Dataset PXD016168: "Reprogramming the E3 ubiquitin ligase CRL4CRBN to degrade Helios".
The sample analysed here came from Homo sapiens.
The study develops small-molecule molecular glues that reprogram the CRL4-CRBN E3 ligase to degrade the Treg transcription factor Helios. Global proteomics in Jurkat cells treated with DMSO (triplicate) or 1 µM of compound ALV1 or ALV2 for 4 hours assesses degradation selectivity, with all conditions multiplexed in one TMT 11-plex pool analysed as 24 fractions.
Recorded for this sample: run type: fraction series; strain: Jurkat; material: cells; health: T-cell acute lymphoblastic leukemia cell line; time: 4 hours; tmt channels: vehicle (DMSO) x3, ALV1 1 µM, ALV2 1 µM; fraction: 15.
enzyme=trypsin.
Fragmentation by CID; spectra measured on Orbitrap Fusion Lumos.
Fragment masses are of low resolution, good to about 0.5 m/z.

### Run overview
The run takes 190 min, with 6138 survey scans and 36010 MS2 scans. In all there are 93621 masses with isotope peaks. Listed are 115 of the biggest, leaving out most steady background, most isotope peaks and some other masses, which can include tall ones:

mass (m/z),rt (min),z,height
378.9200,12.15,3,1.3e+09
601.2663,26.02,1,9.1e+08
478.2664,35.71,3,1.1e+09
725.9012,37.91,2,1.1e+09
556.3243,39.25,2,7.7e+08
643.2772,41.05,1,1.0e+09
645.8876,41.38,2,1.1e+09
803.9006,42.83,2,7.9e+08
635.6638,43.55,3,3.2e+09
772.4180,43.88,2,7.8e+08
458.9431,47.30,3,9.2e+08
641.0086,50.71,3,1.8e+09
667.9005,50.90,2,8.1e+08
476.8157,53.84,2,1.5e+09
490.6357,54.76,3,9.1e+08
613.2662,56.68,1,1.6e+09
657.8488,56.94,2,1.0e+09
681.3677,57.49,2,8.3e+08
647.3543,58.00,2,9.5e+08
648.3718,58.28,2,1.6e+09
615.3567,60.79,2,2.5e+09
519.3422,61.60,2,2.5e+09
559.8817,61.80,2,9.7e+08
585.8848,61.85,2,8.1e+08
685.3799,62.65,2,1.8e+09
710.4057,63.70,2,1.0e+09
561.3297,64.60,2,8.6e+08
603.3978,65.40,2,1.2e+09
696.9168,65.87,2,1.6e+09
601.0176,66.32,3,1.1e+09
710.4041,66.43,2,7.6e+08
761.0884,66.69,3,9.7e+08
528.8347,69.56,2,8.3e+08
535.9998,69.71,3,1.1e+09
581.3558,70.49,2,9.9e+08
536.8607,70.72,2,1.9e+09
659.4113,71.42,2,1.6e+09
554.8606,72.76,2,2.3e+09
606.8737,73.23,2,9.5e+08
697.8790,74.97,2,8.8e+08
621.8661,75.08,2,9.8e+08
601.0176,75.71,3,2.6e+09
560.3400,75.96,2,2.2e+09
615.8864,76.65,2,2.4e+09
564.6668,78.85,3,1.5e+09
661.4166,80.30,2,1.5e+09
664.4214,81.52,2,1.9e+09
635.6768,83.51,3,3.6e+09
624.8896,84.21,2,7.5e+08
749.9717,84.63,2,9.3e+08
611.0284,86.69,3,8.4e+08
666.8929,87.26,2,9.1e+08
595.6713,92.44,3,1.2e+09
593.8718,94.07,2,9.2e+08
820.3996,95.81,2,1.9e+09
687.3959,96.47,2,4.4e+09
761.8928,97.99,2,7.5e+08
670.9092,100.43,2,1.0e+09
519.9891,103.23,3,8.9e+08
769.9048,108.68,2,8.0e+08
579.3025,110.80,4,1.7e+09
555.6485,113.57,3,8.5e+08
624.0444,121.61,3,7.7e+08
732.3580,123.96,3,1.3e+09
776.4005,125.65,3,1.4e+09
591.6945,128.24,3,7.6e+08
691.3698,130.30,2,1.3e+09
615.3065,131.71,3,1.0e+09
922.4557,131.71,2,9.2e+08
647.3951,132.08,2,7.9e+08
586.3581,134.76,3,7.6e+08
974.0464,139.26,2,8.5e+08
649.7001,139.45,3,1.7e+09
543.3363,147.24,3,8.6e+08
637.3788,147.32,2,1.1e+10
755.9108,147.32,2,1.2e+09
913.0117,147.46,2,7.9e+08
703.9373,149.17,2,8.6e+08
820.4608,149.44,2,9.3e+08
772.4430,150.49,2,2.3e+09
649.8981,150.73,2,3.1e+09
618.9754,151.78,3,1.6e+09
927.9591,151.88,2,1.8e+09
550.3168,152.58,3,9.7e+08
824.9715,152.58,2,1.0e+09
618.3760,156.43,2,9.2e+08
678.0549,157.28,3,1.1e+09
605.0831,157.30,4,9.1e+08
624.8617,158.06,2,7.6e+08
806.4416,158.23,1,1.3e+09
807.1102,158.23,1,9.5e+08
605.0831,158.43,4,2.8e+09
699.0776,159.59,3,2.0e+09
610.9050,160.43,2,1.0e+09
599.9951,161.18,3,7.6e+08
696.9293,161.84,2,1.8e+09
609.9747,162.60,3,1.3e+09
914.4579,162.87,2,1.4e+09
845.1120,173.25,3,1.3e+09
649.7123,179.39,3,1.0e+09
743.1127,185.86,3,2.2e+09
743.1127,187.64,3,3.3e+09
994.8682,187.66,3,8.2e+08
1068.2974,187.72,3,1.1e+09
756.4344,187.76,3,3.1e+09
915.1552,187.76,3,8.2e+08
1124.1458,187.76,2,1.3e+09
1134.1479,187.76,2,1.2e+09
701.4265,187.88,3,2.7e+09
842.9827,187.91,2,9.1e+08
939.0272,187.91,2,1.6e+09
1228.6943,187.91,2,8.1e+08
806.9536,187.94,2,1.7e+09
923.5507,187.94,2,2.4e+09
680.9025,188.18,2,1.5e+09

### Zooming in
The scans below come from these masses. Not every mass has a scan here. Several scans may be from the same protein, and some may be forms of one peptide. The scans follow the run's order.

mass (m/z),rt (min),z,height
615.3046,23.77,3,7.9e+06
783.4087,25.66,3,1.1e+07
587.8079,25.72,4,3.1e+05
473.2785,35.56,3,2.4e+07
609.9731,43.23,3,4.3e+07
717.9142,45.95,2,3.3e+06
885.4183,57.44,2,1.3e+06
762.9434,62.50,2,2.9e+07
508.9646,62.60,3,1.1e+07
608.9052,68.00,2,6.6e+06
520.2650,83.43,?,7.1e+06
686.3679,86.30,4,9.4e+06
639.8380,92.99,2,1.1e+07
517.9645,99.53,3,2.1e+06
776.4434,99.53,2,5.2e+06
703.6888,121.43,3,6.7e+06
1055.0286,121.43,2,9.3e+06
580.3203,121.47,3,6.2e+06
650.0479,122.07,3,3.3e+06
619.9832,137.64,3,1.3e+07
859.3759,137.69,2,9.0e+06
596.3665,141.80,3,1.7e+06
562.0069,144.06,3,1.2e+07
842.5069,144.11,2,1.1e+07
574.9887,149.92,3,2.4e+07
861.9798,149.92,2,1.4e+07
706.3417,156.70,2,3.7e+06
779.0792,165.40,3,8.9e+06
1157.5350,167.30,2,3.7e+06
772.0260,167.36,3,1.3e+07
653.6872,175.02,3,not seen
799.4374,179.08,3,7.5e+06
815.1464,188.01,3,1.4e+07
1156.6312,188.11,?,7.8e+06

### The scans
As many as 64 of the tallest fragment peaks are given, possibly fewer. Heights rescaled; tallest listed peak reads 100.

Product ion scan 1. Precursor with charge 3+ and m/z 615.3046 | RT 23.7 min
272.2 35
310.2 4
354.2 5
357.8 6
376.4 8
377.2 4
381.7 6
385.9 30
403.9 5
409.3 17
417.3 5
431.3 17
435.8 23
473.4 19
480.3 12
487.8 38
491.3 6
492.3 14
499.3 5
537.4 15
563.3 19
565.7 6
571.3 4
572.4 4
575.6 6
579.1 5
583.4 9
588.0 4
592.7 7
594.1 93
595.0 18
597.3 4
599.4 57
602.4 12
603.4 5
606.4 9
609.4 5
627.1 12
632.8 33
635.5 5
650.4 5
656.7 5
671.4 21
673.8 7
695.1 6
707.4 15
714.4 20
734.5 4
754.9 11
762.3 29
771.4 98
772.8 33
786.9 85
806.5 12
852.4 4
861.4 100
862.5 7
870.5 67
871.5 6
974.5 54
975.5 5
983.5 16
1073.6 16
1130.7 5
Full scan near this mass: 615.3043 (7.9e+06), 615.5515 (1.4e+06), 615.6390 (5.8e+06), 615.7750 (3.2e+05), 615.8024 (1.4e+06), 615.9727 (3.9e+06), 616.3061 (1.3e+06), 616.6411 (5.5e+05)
Top candidate: [TMT6plex]-QEDC[Carbamidomethyl]VIVGSM[Oxidation]AHPR
Posterior probability: 99%
Peak identities:
m/z 272.2: y2
m/z 357.8: y6++
m/z 409.3: y3
m/z 431.3: b5++
m/z 435.8: y8++
m/z 480.3: y4
m/z 487.8: b6++
m/z 492.3: y9++
m/z 537.4: b7++
m/z 602.4: b3
m/z 603.4: b3 isotope
m/z 673.8: b10-H2O++
m/z 714.4: y6
m/z 762.3: b4
m/z 771.4: y7
m/z 786.9: b12++
m/z 852.4: y8-H2O
m/z 861.4: b5
m/z 862.5: b5 isotope
m/z 870.5: y8
m/z 871.5: y8 isotope
m/z 974.5: b6
m/z 975.5: b6 isotope
m/z 983.5: y9
m/z 1073.6: b7
m/z 1130.7: b8

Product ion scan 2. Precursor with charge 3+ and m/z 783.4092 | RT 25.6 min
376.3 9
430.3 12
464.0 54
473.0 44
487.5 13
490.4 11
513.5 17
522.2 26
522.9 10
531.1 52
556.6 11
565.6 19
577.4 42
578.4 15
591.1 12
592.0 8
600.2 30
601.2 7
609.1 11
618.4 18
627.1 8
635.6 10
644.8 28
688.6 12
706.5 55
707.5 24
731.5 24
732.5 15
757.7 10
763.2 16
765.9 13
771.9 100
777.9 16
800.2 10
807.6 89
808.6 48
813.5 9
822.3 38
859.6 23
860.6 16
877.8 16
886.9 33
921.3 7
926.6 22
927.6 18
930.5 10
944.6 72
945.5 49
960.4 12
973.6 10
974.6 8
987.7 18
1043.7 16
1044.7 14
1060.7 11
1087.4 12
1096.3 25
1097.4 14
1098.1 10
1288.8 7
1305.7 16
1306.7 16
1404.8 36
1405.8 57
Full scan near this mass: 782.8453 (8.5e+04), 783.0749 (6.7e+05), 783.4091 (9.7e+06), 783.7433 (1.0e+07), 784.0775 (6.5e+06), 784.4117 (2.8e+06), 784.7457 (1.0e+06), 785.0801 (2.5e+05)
Top candidate: [TMT6plex]-AESTLQNSSSAVHTESNK[TMT6plex]
Posterior probability: 99%
Peak identities:
m/z 376.3: y1
m/z 430.3: b2
m/z 473.0: y6++
m/z 490.4: y2
m/z 577.4: y3
m/z 578.4: y3 isotope
m/z 618.4: b4
m/z 688.6: y11++
m/z 706.5: y4
m/z 707.5: y4 isotope
m/z 731.5: b5
m/z 771.9: b13++
m/z 807.6: y5
m/z 808.6: y5 isotope
m/z 822.3: b14++
m/z 859.6: b6
m/z 860.6: b6 isotope
m/z 886.9: b15++
m/z 926.6: y6-H2O
m/z 944.6: y6
m/z 945.5: y6 isotope
m/z 960.4: y16++
m/z 973.6: b7
m/z 1043.7: y7
m/z 1060.7: b8
m/z 1288.8: y10
m/z 1305.7: b11
m/z 1306.7: b11 isotope
m/z 1404.8: b12

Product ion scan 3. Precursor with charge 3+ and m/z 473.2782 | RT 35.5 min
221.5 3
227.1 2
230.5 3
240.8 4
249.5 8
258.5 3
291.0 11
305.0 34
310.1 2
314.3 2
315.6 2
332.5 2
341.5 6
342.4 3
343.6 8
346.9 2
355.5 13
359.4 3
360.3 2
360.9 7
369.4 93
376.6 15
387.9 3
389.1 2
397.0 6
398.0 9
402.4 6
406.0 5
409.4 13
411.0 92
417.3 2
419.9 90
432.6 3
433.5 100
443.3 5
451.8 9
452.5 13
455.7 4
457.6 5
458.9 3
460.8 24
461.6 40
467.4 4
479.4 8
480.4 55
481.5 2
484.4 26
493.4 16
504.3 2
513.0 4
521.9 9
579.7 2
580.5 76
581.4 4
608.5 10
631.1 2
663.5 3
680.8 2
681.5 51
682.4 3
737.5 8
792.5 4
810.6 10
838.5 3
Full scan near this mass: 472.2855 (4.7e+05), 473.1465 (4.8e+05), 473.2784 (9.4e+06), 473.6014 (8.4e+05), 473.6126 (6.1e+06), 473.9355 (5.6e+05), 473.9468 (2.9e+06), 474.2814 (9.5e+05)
Top candidate: [TMT6plex]-IHQETFGK[TMT6plex]
Posterior probability: 99%
Peak identities:
m/z 291.0: y3++
m/z 305.0: b3++
m/z 341.5: y4++
m/z 369.4: b4++
m/z 406.0: y5++
m/z 411.0: b5-H2O++
m/z 419.9: b5++
m/z 433.5: y2
m/z 460.8: y6-H2O++
m/z 480.4: b2
m/z 481.5: b2 isotope
m/z 484.4: b6-H2O++
m/z 493.4: b6++
m/z 521.9: b7++
m/z 580.5: y3
m/z 581.4: y3 isotope
m/z 608.5: b3
m/z 663.5: y4-H2O
m/z 681.5: y4
m/z 682.4: y4 isotope
m/z 737.5: b4
m/z 792.5: y5-H2O
m/z 810.6: y5
m/z 838.5: b5

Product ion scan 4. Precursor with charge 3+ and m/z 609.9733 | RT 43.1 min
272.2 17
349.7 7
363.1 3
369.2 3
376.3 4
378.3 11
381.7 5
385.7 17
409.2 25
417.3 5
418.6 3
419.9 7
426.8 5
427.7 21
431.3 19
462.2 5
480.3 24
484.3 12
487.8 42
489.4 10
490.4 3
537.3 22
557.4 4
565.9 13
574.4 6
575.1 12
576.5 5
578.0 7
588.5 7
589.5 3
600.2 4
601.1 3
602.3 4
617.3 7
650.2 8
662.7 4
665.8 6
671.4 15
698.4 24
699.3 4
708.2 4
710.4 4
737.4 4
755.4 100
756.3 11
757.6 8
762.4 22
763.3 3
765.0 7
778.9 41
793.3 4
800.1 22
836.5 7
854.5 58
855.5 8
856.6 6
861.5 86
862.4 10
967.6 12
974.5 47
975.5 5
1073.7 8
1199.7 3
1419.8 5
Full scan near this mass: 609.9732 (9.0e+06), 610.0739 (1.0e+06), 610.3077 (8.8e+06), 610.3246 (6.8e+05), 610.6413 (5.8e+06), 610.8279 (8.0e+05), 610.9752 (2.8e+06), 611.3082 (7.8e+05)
Relative to scan 1, the neutral mass is about 15.99 Da lighter. Recurring here: that scan's b5++, b6, b6++, b7, b7++, y2, y3 and y4. Shifted by that mass, divided by the ion's charge: scan 1's b12++ to 778.9, y6 to 698.4, y6++ to 349.7, y7 to 755.4, y8 to 854.5.
Top candidate: [TMT6plex]-QEDC[Carbamidomethyl]VIVGSMAHPR
Posterior probability: 99%
Peak identities:
m/z 272.2: y2
m/z 349.7: y6++
m/z 378.3: y7++
m/z 409.2: y3
m/z 427.7: y8++
m/z 431.3: b5++
m/z 462.2: y4-H2O
m/z 480.3: y4
m/z 484.3: y9++
m/z 487.8: b6++
m/z 537.3: b7++
m/z 565.9: b8++
m/z 574.4: a3
m/z 602.3: b3
m/z 665.8: b10-H2O++
m/z 671.4: y12++
m/z 698.4: y6
m/z 699.3: y6 isotope
m/z 710.4: b11++
m/z 737.4: y7-H2O
m/z 755.4: y7
m/z 756.3: y7 isotope
m/z 762.4: b4
m/z 763.3: b4 isotope
m/z 778.9: b12++
m/z 836.5: y8-H2O
m/z 854.5: y8
m/z 855.5: y8 isotope
m/z 861.5: b5
m/z 862.4: b5 isotope
m/z 967.6: y9
m/z 974.5: b6
m/z 975.5: b6 isotope
m/z 1073.7: b7
m/z 1199.7: b9-H2O
m/z 1419.8: b11

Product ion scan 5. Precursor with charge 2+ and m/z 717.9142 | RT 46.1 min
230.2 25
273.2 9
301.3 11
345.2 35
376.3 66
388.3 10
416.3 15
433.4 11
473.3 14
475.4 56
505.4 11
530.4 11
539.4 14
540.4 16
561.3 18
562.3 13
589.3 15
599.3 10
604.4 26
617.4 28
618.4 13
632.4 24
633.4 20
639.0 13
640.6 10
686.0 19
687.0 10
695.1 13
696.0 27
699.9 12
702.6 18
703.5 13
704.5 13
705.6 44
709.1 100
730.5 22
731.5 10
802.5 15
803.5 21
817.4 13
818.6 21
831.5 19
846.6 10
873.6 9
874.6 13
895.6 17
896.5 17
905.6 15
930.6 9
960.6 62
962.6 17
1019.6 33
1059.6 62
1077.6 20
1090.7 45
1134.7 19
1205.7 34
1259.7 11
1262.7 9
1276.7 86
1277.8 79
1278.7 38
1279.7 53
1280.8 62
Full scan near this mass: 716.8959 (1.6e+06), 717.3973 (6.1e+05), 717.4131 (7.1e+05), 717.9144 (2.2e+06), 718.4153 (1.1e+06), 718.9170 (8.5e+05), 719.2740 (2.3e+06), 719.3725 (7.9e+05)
Top candidate: [TMT6plex]-DAGGSLTEVK[TMT6plex]
Posterior probability: 99%
Peak identities:
m/z 345.2: b1
m/z 376.3: y1
m/z 388.3: a2
m/z 416.3: b2
m/z 473.3: b3
m/z 475.4: y2
m/z 530.4: b4
m/z 589.3: a5
m/z 599.3: b5-H2O
m/z 604.4: y3
m/z 617.4: b5
m/z 618.4: b5 isotope
m/z 705.6: y4
m/z 709.1: precursor-H2O++
m/z 730.5: b6
m/z 731.5: b6 isotope
m/z 803.5: a7
m/z 818.6: y5
m/z 831.5: b7
m/z 905.6: y6
m/z 960.6: b8
m/z 962.6: y7
m/z 1019.6: y8
m/z 1059.6: b9
m/z 1090.7: y9

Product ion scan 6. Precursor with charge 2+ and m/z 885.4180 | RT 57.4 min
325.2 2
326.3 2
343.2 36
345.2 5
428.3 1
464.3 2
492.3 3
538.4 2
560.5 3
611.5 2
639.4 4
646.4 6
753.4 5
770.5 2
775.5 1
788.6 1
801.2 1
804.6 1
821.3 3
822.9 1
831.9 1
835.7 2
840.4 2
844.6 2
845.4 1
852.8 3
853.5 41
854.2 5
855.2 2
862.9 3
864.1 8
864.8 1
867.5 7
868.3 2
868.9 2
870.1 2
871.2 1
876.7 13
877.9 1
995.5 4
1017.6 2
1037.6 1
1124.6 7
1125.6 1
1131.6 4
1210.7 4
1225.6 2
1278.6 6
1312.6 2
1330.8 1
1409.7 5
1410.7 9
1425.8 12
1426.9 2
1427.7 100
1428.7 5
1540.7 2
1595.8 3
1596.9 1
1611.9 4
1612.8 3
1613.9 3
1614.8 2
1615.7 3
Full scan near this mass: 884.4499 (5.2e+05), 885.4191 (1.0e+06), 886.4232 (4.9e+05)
Top candidate: [TMT6plex]-DFFNQNETSDPAR
Posterior probability: 99%
Peak identities:
m/z 326.3: y3-NH3
m/z 343.2: y3
m/z 345.2: b1
m/z 464.3: a2
m/z 492.3: b2
m/z 639.4: b3
m/z 646.4: y6
m/z 753.4: b4
m/z 853.5: a5
m/z 876.7: precursor-H2O++
m/z 995.5: b6
m/z 1017.6: y9
m/z 1124.6: b7
m/z 1125.6: b7 isotope
m/z 1131.6: y10
m/z 1225.6: b8
m/z 1278.6: y11
m/z 1312.6: b9
m/z 1409.7: b10-H2O
m/z 1410.7: b10-NH3
m/z 1425.8: y12
m/z 1426.9: y12 isotope
m/z 1427.7: b10
m/z 1428.7: b10 isotope
m/z 1595.8: b12
m/z 1596.9: b12 isotope

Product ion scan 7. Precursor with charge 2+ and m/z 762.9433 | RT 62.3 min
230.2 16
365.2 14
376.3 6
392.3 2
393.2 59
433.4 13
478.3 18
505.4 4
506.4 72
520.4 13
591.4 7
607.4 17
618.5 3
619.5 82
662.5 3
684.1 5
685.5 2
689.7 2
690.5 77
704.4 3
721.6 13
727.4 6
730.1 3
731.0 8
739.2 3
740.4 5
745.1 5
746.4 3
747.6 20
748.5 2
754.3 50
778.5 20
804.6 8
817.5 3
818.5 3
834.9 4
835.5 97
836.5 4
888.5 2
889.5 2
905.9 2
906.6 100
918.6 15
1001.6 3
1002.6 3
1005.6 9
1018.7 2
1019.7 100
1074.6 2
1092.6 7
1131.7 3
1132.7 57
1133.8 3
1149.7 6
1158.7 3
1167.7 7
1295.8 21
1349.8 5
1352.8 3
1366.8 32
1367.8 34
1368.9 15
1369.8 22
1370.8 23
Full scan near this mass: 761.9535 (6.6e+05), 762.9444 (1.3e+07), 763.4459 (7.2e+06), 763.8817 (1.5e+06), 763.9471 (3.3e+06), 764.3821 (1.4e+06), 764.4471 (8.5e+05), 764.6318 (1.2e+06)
Top candidate: [TMT6plex]-YILAGGNSSGK[TMT6plex]
Posterior probability: 99%
Peak identities:
m/z 365.2: a1
m/z 376.3: y1
m/z 393.2: b1
m/z 433.4: y2
m/z 478.3: a2
m/z 506.4: b2
m/z 520.4: y3
m/z 591.4: a3
m/z 607.4: y4
m/z 619.5: b3
m/z 662.5: a4
m/z 690.5: b4
m/z 721.6: y5
m/z 747.6: b5
m/z 748.5: b5 isotope
m/z 754.3: precursor-H2O++
m/z 778.5: y6
m/z 804.6: b6
m/z 817.5: y7-H2O
m/z 818.5: y7-NH3
m/z 835.5: y7
m/z 836.5: y7 isotope
m/z 888.5: y8-H2O
m/z 906.6: y8
m/z 918.6: b7
m/z 1001.6: y9-H2O
m/z 1005.6: b8
m/z 1019.7: y9
m/z 1074.6: b9-H2O
m/z 1092.6: b9
m/z 1131.7: b10-H2O
m/z 1132.7: y10
m/z 1133.8: y10 isotope
m/z 1149.7: b10

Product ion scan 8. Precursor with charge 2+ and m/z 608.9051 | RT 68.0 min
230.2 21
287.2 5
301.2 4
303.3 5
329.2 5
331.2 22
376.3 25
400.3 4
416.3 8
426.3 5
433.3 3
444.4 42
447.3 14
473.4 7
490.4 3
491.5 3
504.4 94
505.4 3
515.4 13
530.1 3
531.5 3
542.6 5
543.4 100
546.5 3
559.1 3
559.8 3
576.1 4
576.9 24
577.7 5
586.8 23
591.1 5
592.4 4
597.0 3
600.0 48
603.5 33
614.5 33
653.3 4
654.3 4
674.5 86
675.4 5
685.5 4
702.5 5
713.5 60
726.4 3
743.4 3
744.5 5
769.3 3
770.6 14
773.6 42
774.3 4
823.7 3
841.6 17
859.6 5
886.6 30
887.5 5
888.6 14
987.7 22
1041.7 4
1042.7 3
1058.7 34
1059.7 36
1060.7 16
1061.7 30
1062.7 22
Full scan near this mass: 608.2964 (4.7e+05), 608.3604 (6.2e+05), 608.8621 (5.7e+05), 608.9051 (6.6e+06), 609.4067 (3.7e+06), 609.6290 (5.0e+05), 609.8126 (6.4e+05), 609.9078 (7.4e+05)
Top candidate: [TMT6plex]-TLVAVGAK[TMT6plex]
Posterior probability: 99%
Peak identities:
m/z 303.3: a1
m/z 331.2: b1
m/z 376.3: y1
m/z 416.3: a2
m/z 426.3: b2-H2O
m/z 444.4: b2
m/z 447.3: y2
m/z 504.4: y3
m/z 505.4: y3 isotope
m/z 515.4: a3
m/z 543.4: b3
m/z 600.0: precursor-H2O++
m/z 603.5: y4
m/z 614.5: b4
m/z 674.5: y5
m/z 675.4: y5 isotope
m/z 685.5: a5
m/z 713.5: b5
m/z 770.6: b6
m/z 773.6: y6
m/z 823.7: b7-H2O
m/z 841.6: b7
m/z 886.6: y7
m/z 887.5: y7 isotope

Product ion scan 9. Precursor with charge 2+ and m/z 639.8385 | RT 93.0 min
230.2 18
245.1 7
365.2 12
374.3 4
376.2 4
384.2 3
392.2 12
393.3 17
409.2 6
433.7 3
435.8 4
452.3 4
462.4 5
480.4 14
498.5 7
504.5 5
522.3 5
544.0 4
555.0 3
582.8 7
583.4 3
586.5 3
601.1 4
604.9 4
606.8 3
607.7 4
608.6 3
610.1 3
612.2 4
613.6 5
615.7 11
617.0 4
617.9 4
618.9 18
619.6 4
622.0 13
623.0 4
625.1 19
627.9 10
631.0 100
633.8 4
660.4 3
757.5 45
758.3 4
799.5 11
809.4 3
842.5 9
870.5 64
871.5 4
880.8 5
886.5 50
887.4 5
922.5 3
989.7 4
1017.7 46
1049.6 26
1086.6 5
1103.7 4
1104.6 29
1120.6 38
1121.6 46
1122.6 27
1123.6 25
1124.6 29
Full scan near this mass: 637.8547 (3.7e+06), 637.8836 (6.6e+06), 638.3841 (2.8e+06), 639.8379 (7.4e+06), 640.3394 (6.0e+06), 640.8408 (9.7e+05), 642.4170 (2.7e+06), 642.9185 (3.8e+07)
Top candidate: [TMT6plex]-YSYNLFSR
Posterior probability: 99%
Peak identities:
m/z 245.1: y2-NH3
m/z 365.2: a1
m/z 392.2: y3-NH3
m/z 393.3: b1
m/z 409.2: y3
m/z 452.3: a2
m/z 462.4: b2-H2O
m/z 480.4: b2
m/z 522.3: y4
m/z 631.0: precursor-H2O++
m/z 757.5: b4
m/z 758.3: b4 isotope
m/z 799.5: y6
m/z 842.5: a5
m/z 870.5: b5
m/z 871.5: b5 isotope
m/z 886.5: y7
m/z 887.4: y7 isotope
m/z 1017.7: b6
m/z 1086.6: b7-H2O
m/z 1104.6: b7

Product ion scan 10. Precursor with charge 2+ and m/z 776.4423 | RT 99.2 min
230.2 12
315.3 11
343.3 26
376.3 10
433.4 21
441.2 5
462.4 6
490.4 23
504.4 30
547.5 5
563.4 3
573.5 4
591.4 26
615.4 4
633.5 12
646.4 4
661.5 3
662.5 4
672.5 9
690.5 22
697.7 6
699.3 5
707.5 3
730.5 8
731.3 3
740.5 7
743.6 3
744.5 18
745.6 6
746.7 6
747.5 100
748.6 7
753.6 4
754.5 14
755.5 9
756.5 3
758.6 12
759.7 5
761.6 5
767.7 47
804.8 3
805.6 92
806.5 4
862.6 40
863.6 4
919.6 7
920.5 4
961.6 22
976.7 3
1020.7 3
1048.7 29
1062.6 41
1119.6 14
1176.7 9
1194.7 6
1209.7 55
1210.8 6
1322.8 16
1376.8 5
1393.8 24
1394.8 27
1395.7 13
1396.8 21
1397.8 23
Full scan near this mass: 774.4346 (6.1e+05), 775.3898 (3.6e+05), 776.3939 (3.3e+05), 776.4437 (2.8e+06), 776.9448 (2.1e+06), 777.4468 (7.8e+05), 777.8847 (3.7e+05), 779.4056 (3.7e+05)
Top candidate: [TMT6plex]-LFTVDNEAGK[TMT6plex]
Posterior probability: 99%
Peak identities:
m/z 315.3: a1
m/z 343.3: b1
m/z 376.3: y1
m/z 433.4: y2
m/z 462.4: a2
m/z 490.4: b2
m/z 504.4: y3
m/z 563.4: a3
m/z 573.5: b3-H2O
m/z 591.4: b3
m/z 615.4: y4-H2O
m/z 633.5: y4
m/z 662.5: a4
m/z 672.5: b4-H2O
m/z 690.5: b4
m/z 730.5: y5-NH3
m/z 731.3: y5-NH3 isotope
m/z 747.5: y5
m/z 748.6: y5 isotope
m/z 767.7: precursor-H2O++
m/z 805.6: b5
m/z 806.5: b5 isotope
m/z 862.6: y6
m/z 863.6: y6 isotope
m/z 919.6: b6
m/z 920.5: b6 isotope
m/z 961.6: y7
m/z 1020.7: a7
m/z 1048.7: b7
m/z 1062.6: y8
m/z 1119.6: b8
m/z 1176.7: b9
m/z 1209.7: y9
m/z 1210.8: y9 isotope

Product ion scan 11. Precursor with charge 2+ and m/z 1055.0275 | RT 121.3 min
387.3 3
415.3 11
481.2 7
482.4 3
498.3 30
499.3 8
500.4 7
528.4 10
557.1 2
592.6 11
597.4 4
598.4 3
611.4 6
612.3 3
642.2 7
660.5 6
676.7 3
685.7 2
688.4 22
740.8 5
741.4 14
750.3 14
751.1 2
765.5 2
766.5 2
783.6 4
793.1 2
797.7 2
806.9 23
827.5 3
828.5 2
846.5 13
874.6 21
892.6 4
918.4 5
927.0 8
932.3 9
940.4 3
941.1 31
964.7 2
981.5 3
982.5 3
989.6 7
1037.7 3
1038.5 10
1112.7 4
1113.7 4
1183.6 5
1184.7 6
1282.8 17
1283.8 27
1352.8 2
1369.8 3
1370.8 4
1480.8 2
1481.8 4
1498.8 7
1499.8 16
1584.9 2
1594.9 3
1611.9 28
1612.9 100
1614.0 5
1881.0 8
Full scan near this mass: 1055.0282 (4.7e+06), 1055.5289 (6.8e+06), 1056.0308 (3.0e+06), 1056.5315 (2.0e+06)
Top candidate: [TMT6plex]-HGLEVSEMAVSELPGNPN
Posterior probability: 99%
Peak identities:
m/z 481.2: y5-NH3
m/z 498.3: y5
m/z 499.3: y5 isotope
m/z 592.6: b9++
m/z 611.4: y6
m/z 750.3: b12++
m/z 765.5: b5
m/z 806.9: b13++
m/z 827.5: y8
m/z 874.6: b15-H2O++
m/z 981.5: b7
m/z 982.5: b7 isotope
m/z 1112.7: b8
m/z 1183.6: b9
m/z 1282.8: b10
m/z 1369.8: b11
m/z 1480.8: b12-H2O
m/z 1481.8: b12-NH3
m/z 1498.8: b12
m/z 1594.9: b13-NH3
m/z 1611.9: b13

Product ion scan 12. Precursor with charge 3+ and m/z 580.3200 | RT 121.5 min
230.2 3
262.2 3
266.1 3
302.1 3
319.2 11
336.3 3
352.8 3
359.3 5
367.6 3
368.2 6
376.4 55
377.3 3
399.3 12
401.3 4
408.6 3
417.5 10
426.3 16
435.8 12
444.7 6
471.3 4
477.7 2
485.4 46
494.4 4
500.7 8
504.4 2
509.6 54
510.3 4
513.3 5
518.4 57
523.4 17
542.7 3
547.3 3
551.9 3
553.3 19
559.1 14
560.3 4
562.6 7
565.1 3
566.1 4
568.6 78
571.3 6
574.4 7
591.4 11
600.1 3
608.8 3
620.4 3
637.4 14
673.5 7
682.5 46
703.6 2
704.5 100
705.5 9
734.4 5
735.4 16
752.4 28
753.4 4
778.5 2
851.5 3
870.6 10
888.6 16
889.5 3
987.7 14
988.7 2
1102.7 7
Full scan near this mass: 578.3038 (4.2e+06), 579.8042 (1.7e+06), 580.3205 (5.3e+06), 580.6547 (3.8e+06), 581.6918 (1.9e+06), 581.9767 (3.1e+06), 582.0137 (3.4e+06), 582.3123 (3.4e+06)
Top candidate: [TMT6plex]-DVFLPSVDNM[Oxidation]K[TMT6plex]
Posterior probability: 99%
Peak identities:
m/z 262.2: y2++
m/z 319.2: y3++
m/z 376.4: y1
m/z 377.3: y1 isotope
m/z 401.3: b5++
m/z 417.5: y5-H2O++
m/z 426.3: y5++ or b2-H2O
m/z 435.8: b6-H2O++
m/z 485.4: b7-H2O++
m/z 494.4: b7++
m/z 509.6: y7-H2O++
m/z 518.4: y7++
m/z 523.4: y2
m/z 551.9: b8++
m/z 591.4: b3
m/z 608.8: b9++
m/z 620.4: y3-NH3
m/z 637.4: y3
m/z 682.5: b10++
m/z 704.5: b4
m/z 705.5: b4 isotope
m/z 734.4: y4-H2O
m/z 735.4: y4-NH3
m/z 752.4: y4
m/z 753.4: y4 isotope
m/z 851.5: y5
m/z 870.6: b6-H2O
m/z 888.6: b6
m/z 889.5: b6 isotope
m/z 987.7: b7
m/z 988.7: b7 isotope
m/z 1102.7: b8

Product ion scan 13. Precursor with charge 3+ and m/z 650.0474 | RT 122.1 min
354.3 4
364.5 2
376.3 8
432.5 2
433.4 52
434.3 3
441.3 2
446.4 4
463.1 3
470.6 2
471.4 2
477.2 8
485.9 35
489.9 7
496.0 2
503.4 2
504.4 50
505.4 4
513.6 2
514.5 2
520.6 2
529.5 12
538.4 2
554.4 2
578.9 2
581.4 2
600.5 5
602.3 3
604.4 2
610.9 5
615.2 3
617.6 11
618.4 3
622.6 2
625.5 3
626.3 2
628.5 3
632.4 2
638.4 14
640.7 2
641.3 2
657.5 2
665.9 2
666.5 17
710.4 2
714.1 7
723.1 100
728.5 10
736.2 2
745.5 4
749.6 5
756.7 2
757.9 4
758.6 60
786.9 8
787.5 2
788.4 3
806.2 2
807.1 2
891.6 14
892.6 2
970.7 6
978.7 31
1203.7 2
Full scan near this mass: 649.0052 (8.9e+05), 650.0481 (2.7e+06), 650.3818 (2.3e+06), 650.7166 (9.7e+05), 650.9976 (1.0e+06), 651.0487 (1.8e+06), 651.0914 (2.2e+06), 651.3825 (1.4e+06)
Top candidate: [TMT6plex]-SVLAQYSPQQLAGK[TMT6plex]
Posterior probability: 99%
Peak identities:
m/z 376.3: y1
m/z 433.4: y2
m/z 434.3: y2 isotope
m/z 485.9: y7++
m/z 489.9: b7++
m/z 504.4: y3
m/z 505.4: y3 isotope
m/z 529.5: y8++ or b3
m/z 610.9: y9++
m/z 617.6: y4
m/z 618.4: y4 isotope
m/z 657.5: b10-H2O++
m/z 666.5: b10++
m/z 714.1: b11-H2O++
m/z 723.1: b11++
m/z 728.5: b5
m/z 745.5: y5
m/z 749.6: b12-H2O++
m/z 758.6: b12++
m/z 891.6: b6
m/z 892.6: b6 isotope
m/z 970.7: y7
m/z 978.7: b7
m/z 1203.7: b9

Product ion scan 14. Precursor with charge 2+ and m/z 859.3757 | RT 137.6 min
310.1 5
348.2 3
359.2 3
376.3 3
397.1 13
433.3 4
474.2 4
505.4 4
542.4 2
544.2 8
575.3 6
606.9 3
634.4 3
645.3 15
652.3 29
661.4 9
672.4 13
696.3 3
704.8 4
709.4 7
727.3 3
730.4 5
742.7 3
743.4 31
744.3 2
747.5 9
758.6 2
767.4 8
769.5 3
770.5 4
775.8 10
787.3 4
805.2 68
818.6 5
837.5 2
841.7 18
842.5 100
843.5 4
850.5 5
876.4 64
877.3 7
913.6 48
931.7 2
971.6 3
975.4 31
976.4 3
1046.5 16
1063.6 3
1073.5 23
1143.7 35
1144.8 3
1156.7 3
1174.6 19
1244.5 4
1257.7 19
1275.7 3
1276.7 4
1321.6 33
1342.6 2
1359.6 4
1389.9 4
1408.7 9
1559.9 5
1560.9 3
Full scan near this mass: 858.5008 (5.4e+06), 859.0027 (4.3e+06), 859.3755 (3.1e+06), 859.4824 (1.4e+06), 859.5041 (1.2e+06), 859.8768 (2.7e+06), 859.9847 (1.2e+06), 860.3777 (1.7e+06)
Top candidate: [TMT6plex]-EDPTAVAC[Carbamidomethyl]TFSC[Carbamidomethyl]M
Posterior probability: 99%
Peak identities:
m/z 310.1: y2
m/z 359.2: b1
m/z 397.1: y3
m/z 474.2: b2
m/z 544.2: y4
m/z 645.3: y5
m/z 672.4: b4
m/z 743.4: b5
m/z 744.3: b5 isotope
m/z 787.3: y6-H2O
m/z 805.2: y6
m/z 842.5: b6
m/z 843.5: b6 isotope
m/z 850.5: precursor-H2O++
m/z 876.4: y7
m/z 877.3: y7 isotope
m/z 913.6: b7
m/z 975.4: y8
m/z 976.4: y8 isotope
m/z 1046.5: y9
m/z 1073.5: b8
m/z 1156.7: b9-H2O
m/z 1174.6: b9
m/z 1244.5: y11
m/z 1321.6: b10
m/z 1359.6: y12
m/z 1408.7: b11

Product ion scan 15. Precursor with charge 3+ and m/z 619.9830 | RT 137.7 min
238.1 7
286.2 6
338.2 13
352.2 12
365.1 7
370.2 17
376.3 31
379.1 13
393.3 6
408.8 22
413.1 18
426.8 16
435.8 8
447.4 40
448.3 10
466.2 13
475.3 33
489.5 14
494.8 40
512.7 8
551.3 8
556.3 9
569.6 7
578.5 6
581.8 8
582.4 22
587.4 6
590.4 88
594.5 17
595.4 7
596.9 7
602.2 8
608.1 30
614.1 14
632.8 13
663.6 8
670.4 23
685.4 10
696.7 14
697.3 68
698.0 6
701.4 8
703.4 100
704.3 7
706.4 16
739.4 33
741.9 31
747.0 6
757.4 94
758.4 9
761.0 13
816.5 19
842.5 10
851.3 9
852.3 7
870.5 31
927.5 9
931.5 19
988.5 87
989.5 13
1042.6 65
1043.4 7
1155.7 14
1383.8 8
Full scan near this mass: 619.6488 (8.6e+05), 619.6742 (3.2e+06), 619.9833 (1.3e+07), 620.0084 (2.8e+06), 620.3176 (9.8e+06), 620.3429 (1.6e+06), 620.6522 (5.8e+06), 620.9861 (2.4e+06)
Top candidate: [TMT6plex]-YYNSIGDIIDHYR
Posterior probability: 99%
Peak identities:
m/z 238.1: y3++
m/z 338.2: y2
m/z 352.2: y5++
m/z 393.3: b1
m/z 408.8: y6++
m/z 435.8: b5++
m/z 466.2: y7++
m/z 475.3: y3
m/z 489.5: y12+++
m/z 494.8: y8++
m/z 512.7: b7-H2O++
m/z 551.3: y9++
m/z 556.3: b2
m/z 578.5: b8++
m/z 590.4: y4
m/z 614.1: precursor-H2O+++
m/z 670.4: b3
m/z 685.4: y5-H2O
m/z 703.4: y5
m/z 704.3: y5 isotope
m/z 739.4: b4-H2O
m/z 757.4: b4
m/z 758.4: b4 isotope
m/z 761.0: b11++
m/z 816.5: y6
m/z 842.5: b12++ or a5
m/z 870.5: b5
m/z 927.5: b6
m/z 931.5: y7
m/z 988.5: y8
m/z 989.5: y8 isotope
m/z 1042.6: b7
m/z 1043.4: b7 isotope
m/z 1155.7: b8
m/z 1383.8: b10

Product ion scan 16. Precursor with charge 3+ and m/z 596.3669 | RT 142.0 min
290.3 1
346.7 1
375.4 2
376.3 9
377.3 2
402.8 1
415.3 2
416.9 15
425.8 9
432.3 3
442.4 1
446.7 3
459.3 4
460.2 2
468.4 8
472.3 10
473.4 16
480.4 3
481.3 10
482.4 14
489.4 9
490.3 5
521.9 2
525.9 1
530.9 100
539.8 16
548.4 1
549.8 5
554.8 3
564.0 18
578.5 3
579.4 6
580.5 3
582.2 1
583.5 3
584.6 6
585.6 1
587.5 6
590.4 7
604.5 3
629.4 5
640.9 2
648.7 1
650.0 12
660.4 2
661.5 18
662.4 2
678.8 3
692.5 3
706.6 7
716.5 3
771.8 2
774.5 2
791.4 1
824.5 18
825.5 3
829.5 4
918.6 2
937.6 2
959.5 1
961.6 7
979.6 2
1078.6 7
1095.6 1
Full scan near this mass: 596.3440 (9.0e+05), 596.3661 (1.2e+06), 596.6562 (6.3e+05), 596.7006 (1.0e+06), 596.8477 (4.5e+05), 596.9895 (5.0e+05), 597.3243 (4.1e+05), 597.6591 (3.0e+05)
Top candidate: [TMT6plex]-VLHIGTIYGDLK[TMT6plex]
Posterior probability: 99%
Peak identities:
m/z 376.3: y1
m/z 377.3: y1 isotope
m/z 416.9: b6-H2O++
m/z 425.8: b6++
m/z 472.3: y2-NH3
m/z 473.4: b7-H2O++
m/z 481.3: y11-H2O+++ or y11-NH3+++
m/z 482.4: b7++
m/z 489.4: y2
m/z 564.0: b8++
m/z 579.4: b3
m/z 580.5: b3 isotope
m/z 587.5: y3-NH3
m/z 604.5: y3
m/z 650.0: b10++
m/z 661.5: y4
m/z 662.4: y4 isotope
m/z 692.5: b4
m/z 706.6: b11++
m/z 824.5: y5
m/z 825.5: y5 isotope
m/z 937.6: y6
m/z 1078.6: y8-NH3

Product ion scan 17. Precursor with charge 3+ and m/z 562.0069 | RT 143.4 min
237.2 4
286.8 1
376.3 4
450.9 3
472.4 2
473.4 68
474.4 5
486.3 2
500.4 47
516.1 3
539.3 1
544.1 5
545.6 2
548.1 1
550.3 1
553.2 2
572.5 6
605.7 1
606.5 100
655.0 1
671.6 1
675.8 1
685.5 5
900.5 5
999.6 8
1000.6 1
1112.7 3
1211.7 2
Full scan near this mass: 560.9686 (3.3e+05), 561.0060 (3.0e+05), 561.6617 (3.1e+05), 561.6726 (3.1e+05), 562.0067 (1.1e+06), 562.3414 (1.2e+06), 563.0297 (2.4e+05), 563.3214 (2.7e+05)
Top candidate: [TMT6plex]-NVDLNDVLVPK[TMT6plex]
Posterior probability: 99%
Peak identities:
m/z 237.2: y2++
m/z 376.3: y1
m/z 473.4: y2
m/z 474.4: y2 isotope
m/z 500.4: b7++
m/z 572.5: y3
m/z 606.5: b9++
m/z 685.5: y4
m/z 900.5: b6
m/z 999.6: b7
m/z 1000.6: b7 isotope
m/z 1112.7: b8
m/z 1211.7: b9

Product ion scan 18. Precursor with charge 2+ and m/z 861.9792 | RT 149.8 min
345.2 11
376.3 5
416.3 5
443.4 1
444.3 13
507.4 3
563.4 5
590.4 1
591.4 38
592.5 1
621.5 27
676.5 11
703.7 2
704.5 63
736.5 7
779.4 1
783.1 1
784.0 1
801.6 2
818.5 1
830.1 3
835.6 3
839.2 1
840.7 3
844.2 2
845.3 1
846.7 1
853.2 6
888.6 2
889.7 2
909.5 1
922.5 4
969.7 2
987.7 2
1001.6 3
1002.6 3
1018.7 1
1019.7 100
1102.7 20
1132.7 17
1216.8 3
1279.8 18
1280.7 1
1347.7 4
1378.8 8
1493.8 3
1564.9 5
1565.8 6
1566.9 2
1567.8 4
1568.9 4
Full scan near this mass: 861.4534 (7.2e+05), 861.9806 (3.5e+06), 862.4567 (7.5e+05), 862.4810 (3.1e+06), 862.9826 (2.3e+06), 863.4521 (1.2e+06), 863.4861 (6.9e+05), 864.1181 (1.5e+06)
Compared with scan 12, this peptide measures about 15.99 Da lighter. The peaks in common include that scan's b3, b4, b6, b7, b8 and y1. Shifted by that mass: scan 12's y2 to 507.4, y3 to 621.5, y4 to 736.5, y5 to 835.6.
Top candidate: [TMT6plex]-DVFLPSVDNMK[TMT6plex]
Posterior probability: 99%
Peak identities:
m/z 345.2: b1
m/z 376.3: y1
m/z 416.3: a2
m/z 444.3: b2
m/z 507.4: y2
m/z 563.4: a3
m/z 591.4: b3
m/z 592.5: b3 isotope
m/z 621.5: y3
m/z 676.5: a4
m/z 704.5: b4
m/z 736.5: y4
m/z 801.6: b5
m/z 835.6: y5
m/z 853.2: precursor-H2O++
m/z 888.6: b6
m/z 922.5: y6
m/z 969.7: b7-H2O
m/z 987.7: b7
m/z 1001.6: y7-H2O
m/z 1019.7: y7
m/z 1102.7: b8
m/z 1132.7: y8
m/z 1216.8: b9
m/z 1279.8: y9
m/z 1280.7: y9 isotope
m/z 1347.7: b10
m/z 1378.8: y10

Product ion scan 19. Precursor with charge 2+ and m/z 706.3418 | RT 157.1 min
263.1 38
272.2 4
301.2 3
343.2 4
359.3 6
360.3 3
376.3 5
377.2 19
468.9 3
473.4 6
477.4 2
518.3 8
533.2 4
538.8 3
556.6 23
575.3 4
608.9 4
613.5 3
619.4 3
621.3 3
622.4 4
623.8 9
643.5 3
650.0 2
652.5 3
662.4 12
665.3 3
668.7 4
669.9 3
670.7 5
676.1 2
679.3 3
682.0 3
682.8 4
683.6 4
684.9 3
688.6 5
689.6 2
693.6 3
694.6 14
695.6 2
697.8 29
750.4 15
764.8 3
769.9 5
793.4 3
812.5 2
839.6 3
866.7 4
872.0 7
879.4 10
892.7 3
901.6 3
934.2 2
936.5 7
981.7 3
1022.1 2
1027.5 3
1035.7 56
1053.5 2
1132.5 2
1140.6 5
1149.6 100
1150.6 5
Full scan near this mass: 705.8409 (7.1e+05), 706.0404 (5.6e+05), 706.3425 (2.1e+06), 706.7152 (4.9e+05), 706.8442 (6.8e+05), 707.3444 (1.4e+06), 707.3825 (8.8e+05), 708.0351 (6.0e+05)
Top candidate: [TMT6plex]-EPYMEGVNPF
Posterior probability: 99%
Peak identities:
m/z 263.1: y2
m/z 377.2: y3
m/z 533.2: y5
m/z 619.4: b3
m/z 662.4: y6
m/z 750.4: b4
m/z 793.4: y7
m/z 879.4: b5
m/z 936.5: b6
m/z 1035.7: b7
m/z 1053.5: y9
m/z 1132.5: b8-NH3
m/z 1149.6: b8
m/z 1150.6: b8 isotope

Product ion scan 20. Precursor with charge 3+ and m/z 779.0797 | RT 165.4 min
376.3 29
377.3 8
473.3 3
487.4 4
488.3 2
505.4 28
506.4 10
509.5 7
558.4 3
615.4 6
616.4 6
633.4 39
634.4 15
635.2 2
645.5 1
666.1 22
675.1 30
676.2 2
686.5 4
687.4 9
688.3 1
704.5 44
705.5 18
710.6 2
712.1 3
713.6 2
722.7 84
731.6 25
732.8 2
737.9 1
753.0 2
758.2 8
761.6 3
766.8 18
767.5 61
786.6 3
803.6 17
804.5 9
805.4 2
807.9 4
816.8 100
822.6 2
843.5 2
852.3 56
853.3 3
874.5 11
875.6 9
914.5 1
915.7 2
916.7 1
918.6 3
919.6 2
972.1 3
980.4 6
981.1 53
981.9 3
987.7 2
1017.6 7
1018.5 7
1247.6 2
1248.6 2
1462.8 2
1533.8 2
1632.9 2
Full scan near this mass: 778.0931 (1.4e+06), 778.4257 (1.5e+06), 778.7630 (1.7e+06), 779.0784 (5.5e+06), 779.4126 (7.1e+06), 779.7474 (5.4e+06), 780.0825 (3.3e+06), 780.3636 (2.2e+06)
Top candidate: [TMT6plex]-QEASC[Carbamidomethyl]LVDDTLAVAQEK[TMT6plex]
Posterior probability: 99%
Peak identities:
m/z 376.3: y1
m/z 377.3: y1 isotope
m/z 505.4: y2
m/z 506.4: y2 isotope
m/z 633.4: y3
m/z 634.4: y3 isotope
m/z 666.1: b10-H2O++
m/z 675.1: b10++
m/z 686.5: y4-H2O
m/z 687.4: y4-NH3
m/z 688.3: y4-NH3 isotope
m/z 704.5: y4
m/z 705.5: y4 isotope
m/z 722.7: b11-H2O++
m/z 731.6: b11++
m/z 758.2: b12-H2O++
m/z 766.8: b12++
m/z 803.6: y5
m/z 804.5: y5 isotope
m/z 805.4: b5
m/z 816.8: b13++
m/z 852.3: b14++
m/z 874.5: y6
m/z 918.6: b6
m/z 919.6: b6 isotope
m/z 1017.6: b7
m/z 1247.6: b9

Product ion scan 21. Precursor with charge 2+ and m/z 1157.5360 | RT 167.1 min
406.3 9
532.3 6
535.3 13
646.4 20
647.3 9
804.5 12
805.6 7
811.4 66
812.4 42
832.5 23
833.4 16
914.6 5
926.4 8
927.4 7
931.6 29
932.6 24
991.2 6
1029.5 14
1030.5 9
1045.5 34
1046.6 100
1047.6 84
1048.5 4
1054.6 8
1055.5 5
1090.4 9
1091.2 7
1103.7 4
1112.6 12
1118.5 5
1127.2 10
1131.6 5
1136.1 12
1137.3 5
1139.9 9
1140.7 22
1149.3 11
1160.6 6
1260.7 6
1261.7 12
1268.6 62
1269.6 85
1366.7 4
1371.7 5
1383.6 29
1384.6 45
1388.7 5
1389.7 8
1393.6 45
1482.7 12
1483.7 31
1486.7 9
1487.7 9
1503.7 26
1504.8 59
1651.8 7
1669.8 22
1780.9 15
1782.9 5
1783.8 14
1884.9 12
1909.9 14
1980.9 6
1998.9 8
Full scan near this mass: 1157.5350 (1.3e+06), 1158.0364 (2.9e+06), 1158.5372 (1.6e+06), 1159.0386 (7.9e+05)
Top candidate: [TMT6plex]-SNTNWVDITQDFEEAC[Carbamidomethyl]R
Posterior probability: 99%
Peak identities:
m/z 406.3: y3
m/z 532.3: b3
m/z 535.3: y4
m/z 646.4: b4
m/z 804.5: a5
m/z 811.4: y6
m/z 812.4: y6 isotope
m/z 832.5: b5
m/z 914.6: b6-NH3
m/z 926.4: y7
m/z 931.6: b6
m/z 1029.5: b7-NH3
m/z 1030.5: b7-NH3 isotope
m/z 1046.6: b7
m/z 1047.6: b7 isotope
m/z 1054.6: y8
m/z 1055.5: y8 isotope
m/z 1131.6: a8
m/z 1260.7: b9
m/z 1268.6: y10
m/z 1366.7: y11-NH3
m/z 1371.7: b10-NH3
m/z 1383.6: y11
m/z 1388.7: b10
m/z 1482.7: y12
m/z 1486.7: b11-NH3
m/z 1487.7: b11-NH3 isotope
m/z 1503.7: b11
m/z 1651.8: y13-NH3
m/z 1782.9: y14
m/z 1980.9: y16-NH3

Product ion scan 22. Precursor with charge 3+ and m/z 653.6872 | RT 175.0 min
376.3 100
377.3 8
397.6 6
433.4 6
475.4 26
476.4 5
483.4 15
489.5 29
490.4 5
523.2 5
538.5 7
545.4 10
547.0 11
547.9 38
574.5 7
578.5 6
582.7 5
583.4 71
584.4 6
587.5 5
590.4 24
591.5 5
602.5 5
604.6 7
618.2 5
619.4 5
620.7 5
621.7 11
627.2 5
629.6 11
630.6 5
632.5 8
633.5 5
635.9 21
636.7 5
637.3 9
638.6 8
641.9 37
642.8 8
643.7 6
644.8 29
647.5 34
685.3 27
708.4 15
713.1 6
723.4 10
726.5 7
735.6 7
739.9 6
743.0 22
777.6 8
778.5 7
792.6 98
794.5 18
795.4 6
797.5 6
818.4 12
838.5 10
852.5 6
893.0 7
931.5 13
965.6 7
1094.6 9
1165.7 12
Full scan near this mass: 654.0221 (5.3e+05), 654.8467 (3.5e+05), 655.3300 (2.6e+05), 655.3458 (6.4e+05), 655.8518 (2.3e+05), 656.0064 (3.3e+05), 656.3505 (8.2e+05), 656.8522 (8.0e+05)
Top candidate: [TMT6plex]-N[Deamidated]SIYSGLEAFGDVK[TMT6plex]
Posterior probability: 95%
Peak identities:
m/z 376.3: y1
m/z 377.3: y1 isotope
m/z 433.4: y6++
m/z 475.4: y2
m/z 476.4: y2 isotope
m/z 483.4: b7++
m/z 545.4: b3
m/z 547.9: b8++
m/z 590.4: y3
m/z 591.5: y3 isotope
m/z 647.5: y4
m/z 685.3: b11++
m/z 708.4: b4 or y11++
m/z 743.0: b12++
m/z 792.6: b13++
m/z 794.5: y5
m/z 852.5: b6
m/z 965.6: b7
m/z 1094.6: b8
m/z 1165.7: b9

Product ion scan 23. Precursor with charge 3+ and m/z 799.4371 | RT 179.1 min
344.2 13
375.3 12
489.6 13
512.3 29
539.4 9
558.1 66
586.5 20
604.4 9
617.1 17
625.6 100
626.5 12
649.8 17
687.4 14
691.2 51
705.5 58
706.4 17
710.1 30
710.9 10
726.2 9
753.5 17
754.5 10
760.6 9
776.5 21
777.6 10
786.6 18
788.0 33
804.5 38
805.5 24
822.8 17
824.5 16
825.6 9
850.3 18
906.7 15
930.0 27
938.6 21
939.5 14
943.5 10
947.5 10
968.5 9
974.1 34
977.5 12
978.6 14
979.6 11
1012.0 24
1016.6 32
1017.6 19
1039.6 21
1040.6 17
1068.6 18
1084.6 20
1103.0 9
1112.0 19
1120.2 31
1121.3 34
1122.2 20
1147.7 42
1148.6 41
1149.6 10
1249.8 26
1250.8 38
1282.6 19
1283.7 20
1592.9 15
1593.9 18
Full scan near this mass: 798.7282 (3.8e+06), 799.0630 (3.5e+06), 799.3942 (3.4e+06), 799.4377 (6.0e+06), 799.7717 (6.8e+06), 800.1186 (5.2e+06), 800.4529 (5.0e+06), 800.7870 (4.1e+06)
Top candidate: [TMT6plex]-IFNTVPDMPLTNAQLHLSR
Posterior probability: 99%
Peak identities:
m/z 375.3: y3
m/z 512.3: y4
m/z 586.5: b3-H2O
m/z 604.4: b3
m/z 625.6: y11++ or y5
m/z 687.4: b4-H2O
m/z 691.2: y12++
m/z 705.5: b4
m/z 706.4: b4 isotope
m/z 753.5: y6
m/z 754.5: y6 isotope
m/z 786.6: b5-H2O
m/z 788.0: y14-H2O++
m/z 804.5: b5
m/z 805.5: b5 isotope
m/z 822.8: b13++
m/z 824.5: y7
m/z 825.6: y7 isotope
m/z 938.6: y8
m/z 939.5: y8 isotope
m/z 1012.0: b16++
m/z 1016.6: b7
m/z 1017.6: b7 isotope
m/z 1039.6: y9
m/z 1040.6: y9 isotope
m/z 1112.0: b18++
m/z 1147.7: b8
m/z 1249.8: y11
m/z 1592.9: y14
m/z 1593.9: y14 isotope

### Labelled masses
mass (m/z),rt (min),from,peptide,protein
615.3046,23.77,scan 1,[TMT6plex]-QEDC[Carbamidomethyl]VIVGSM[Oxidation]AHPR,WDR76
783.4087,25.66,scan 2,[TMT6plex]-AESTLQNSSSAVHTESNK[TMT6plex],WDR76
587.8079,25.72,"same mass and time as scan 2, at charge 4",[TMT6plex]-AESTLQNSSSAVHTESNK[TMT6plex],WDR76
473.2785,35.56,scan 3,[TMT6plex]-IHQETFGK[TMT6plex],SF3B3
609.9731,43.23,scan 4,[TMT6plex]-QEDC[Carbamidomethyl]VIVGSMAHPR,WDR76
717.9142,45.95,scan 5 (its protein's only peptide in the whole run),[TMT6plex]-DAGGSLTEVK[TMT6plex],MSANTD4 (rests on one peptide)
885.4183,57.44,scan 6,[TMT6plex]-DFFNQNETSDPAR,DHX35
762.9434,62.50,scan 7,[TMT6plex]-YILAGGNSSGK[TMT6plex],WDR76
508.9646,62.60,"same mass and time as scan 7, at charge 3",[TMT6plex]-YILAGGNSSGK[TMT6plex],WDR76
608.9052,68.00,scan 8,[TMT6plex]-TLVAVGAK[TMT6plex],WDR76
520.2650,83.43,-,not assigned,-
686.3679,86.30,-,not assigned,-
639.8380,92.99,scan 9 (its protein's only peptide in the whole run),[TMT6plex]-YSYNLFSR,CD28 (rests on one peptide)
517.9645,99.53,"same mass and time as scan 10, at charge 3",[TMT6plex]-LFTVDNEAGK[TMT6plex],AARS1
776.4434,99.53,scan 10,[TMT6plex]-LFTVDNEAGK[TMT6plex],AARS1
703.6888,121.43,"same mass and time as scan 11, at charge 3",[TMT6plex]-HGLEVSEMAVSELPGNPN,SF3B3
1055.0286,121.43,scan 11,[TMT6plex]-HGLEVSEMAVSELPGNPN,SF3B3
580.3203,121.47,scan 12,[TMT6plex]-DVFLPSVDNM[Oxidation]K[TMT6plex],LMAN2L
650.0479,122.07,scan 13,[TMT6plex]-SVLAQYSPQQLAGK[TMT6plex],HMGCS1
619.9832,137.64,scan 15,[TMT6plex]-YYNSIGDIIDHYR,RASA1
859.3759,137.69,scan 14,[TMT6plex]-EDPTAVAC[Carbamidomethyl]TFSC[Carbamidomethyl]M,COPG1
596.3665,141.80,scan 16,[TMT6plex]-VLHIGTIYGDLK[TMT6plex],AARS1
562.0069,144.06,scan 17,[TMT6plex]-NVDLNDVLVPK[TMT6plex],LAS1L
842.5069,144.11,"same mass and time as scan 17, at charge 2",[TMT6plex]-NVDLNDVLVPK[TMT6plex],LAS1L
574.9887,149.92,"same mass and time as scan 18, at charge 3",[TMT6plex]-DVFLPSVDNMK[TMT6plex],LMAN2L
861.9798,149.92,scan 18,[TMT6plex]-DVFLPSVDNMK[TMT6plex],LMAN2L
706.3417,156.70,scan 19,[TMT6plex]-EPYMEGVNPF,RASA1
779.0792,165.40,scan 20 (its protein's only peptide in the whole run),[TMT6plex]-QEASC[Carbamidomethyl]LVDDTLAVAQEK[TMT6plex],KCTD20 (rests on one peptide)
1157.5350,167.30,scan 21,[TMT6plex]-SNTNWVDITQDFEEAC[Carbamidomethyl]R,NAA35
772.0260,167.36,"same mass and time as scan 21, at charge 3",[TMT6plex]-SNTNWVDITQDFEEAC[Carbamidomethyl]R,NAA35
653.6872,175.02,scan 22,[TMT6plex]-N[Deamidated]SIYSGLEAFGDVK[TMT6plex],HMGCS1
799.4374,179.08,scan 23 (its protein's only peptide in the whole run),[TMT6plex]-IFNTVPDMPLTNAQLHLSR,ARHGAP26 (rests on one peptide)
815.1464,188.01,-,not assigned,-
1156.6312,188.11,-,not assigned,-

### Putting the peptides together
- Scans 1, 2, 4, 7 and 8: 4 peptides of WD repeat-containing protein 76 (WDR76, Q9H967). These scans cover residues 105-122, 328-335, 559-572 and 606-616 of its 626 residues.
- Scans 3 and 11: 2 peptides of Splicing factor 3B subunit 3 (SF3B3, Q15393). These scans cover residues 102-109 and 440-457 of its 1217 residues.
- Scans 10 and 16: 2 peptides of Alanine--tRNA ligase, cytoplasmic (AARS1, P49588). These scans cover residues 573-584 and 889-898 of its 968 residues.
- Scans 13 and 22: 2 peptides of Hydroxymethylglutaryl-CoA synthase, cytoplasmic (HMGCS1, Q01581). These scans cover residues 292-305 and 355-368 of its 520 residues.
- Scans 15 and 19: 2 peptides of Ras GTPase-activating protein 1 (RASA1, P20936). These scans cover residues 415-427 and 950-959 of its 1047 residues.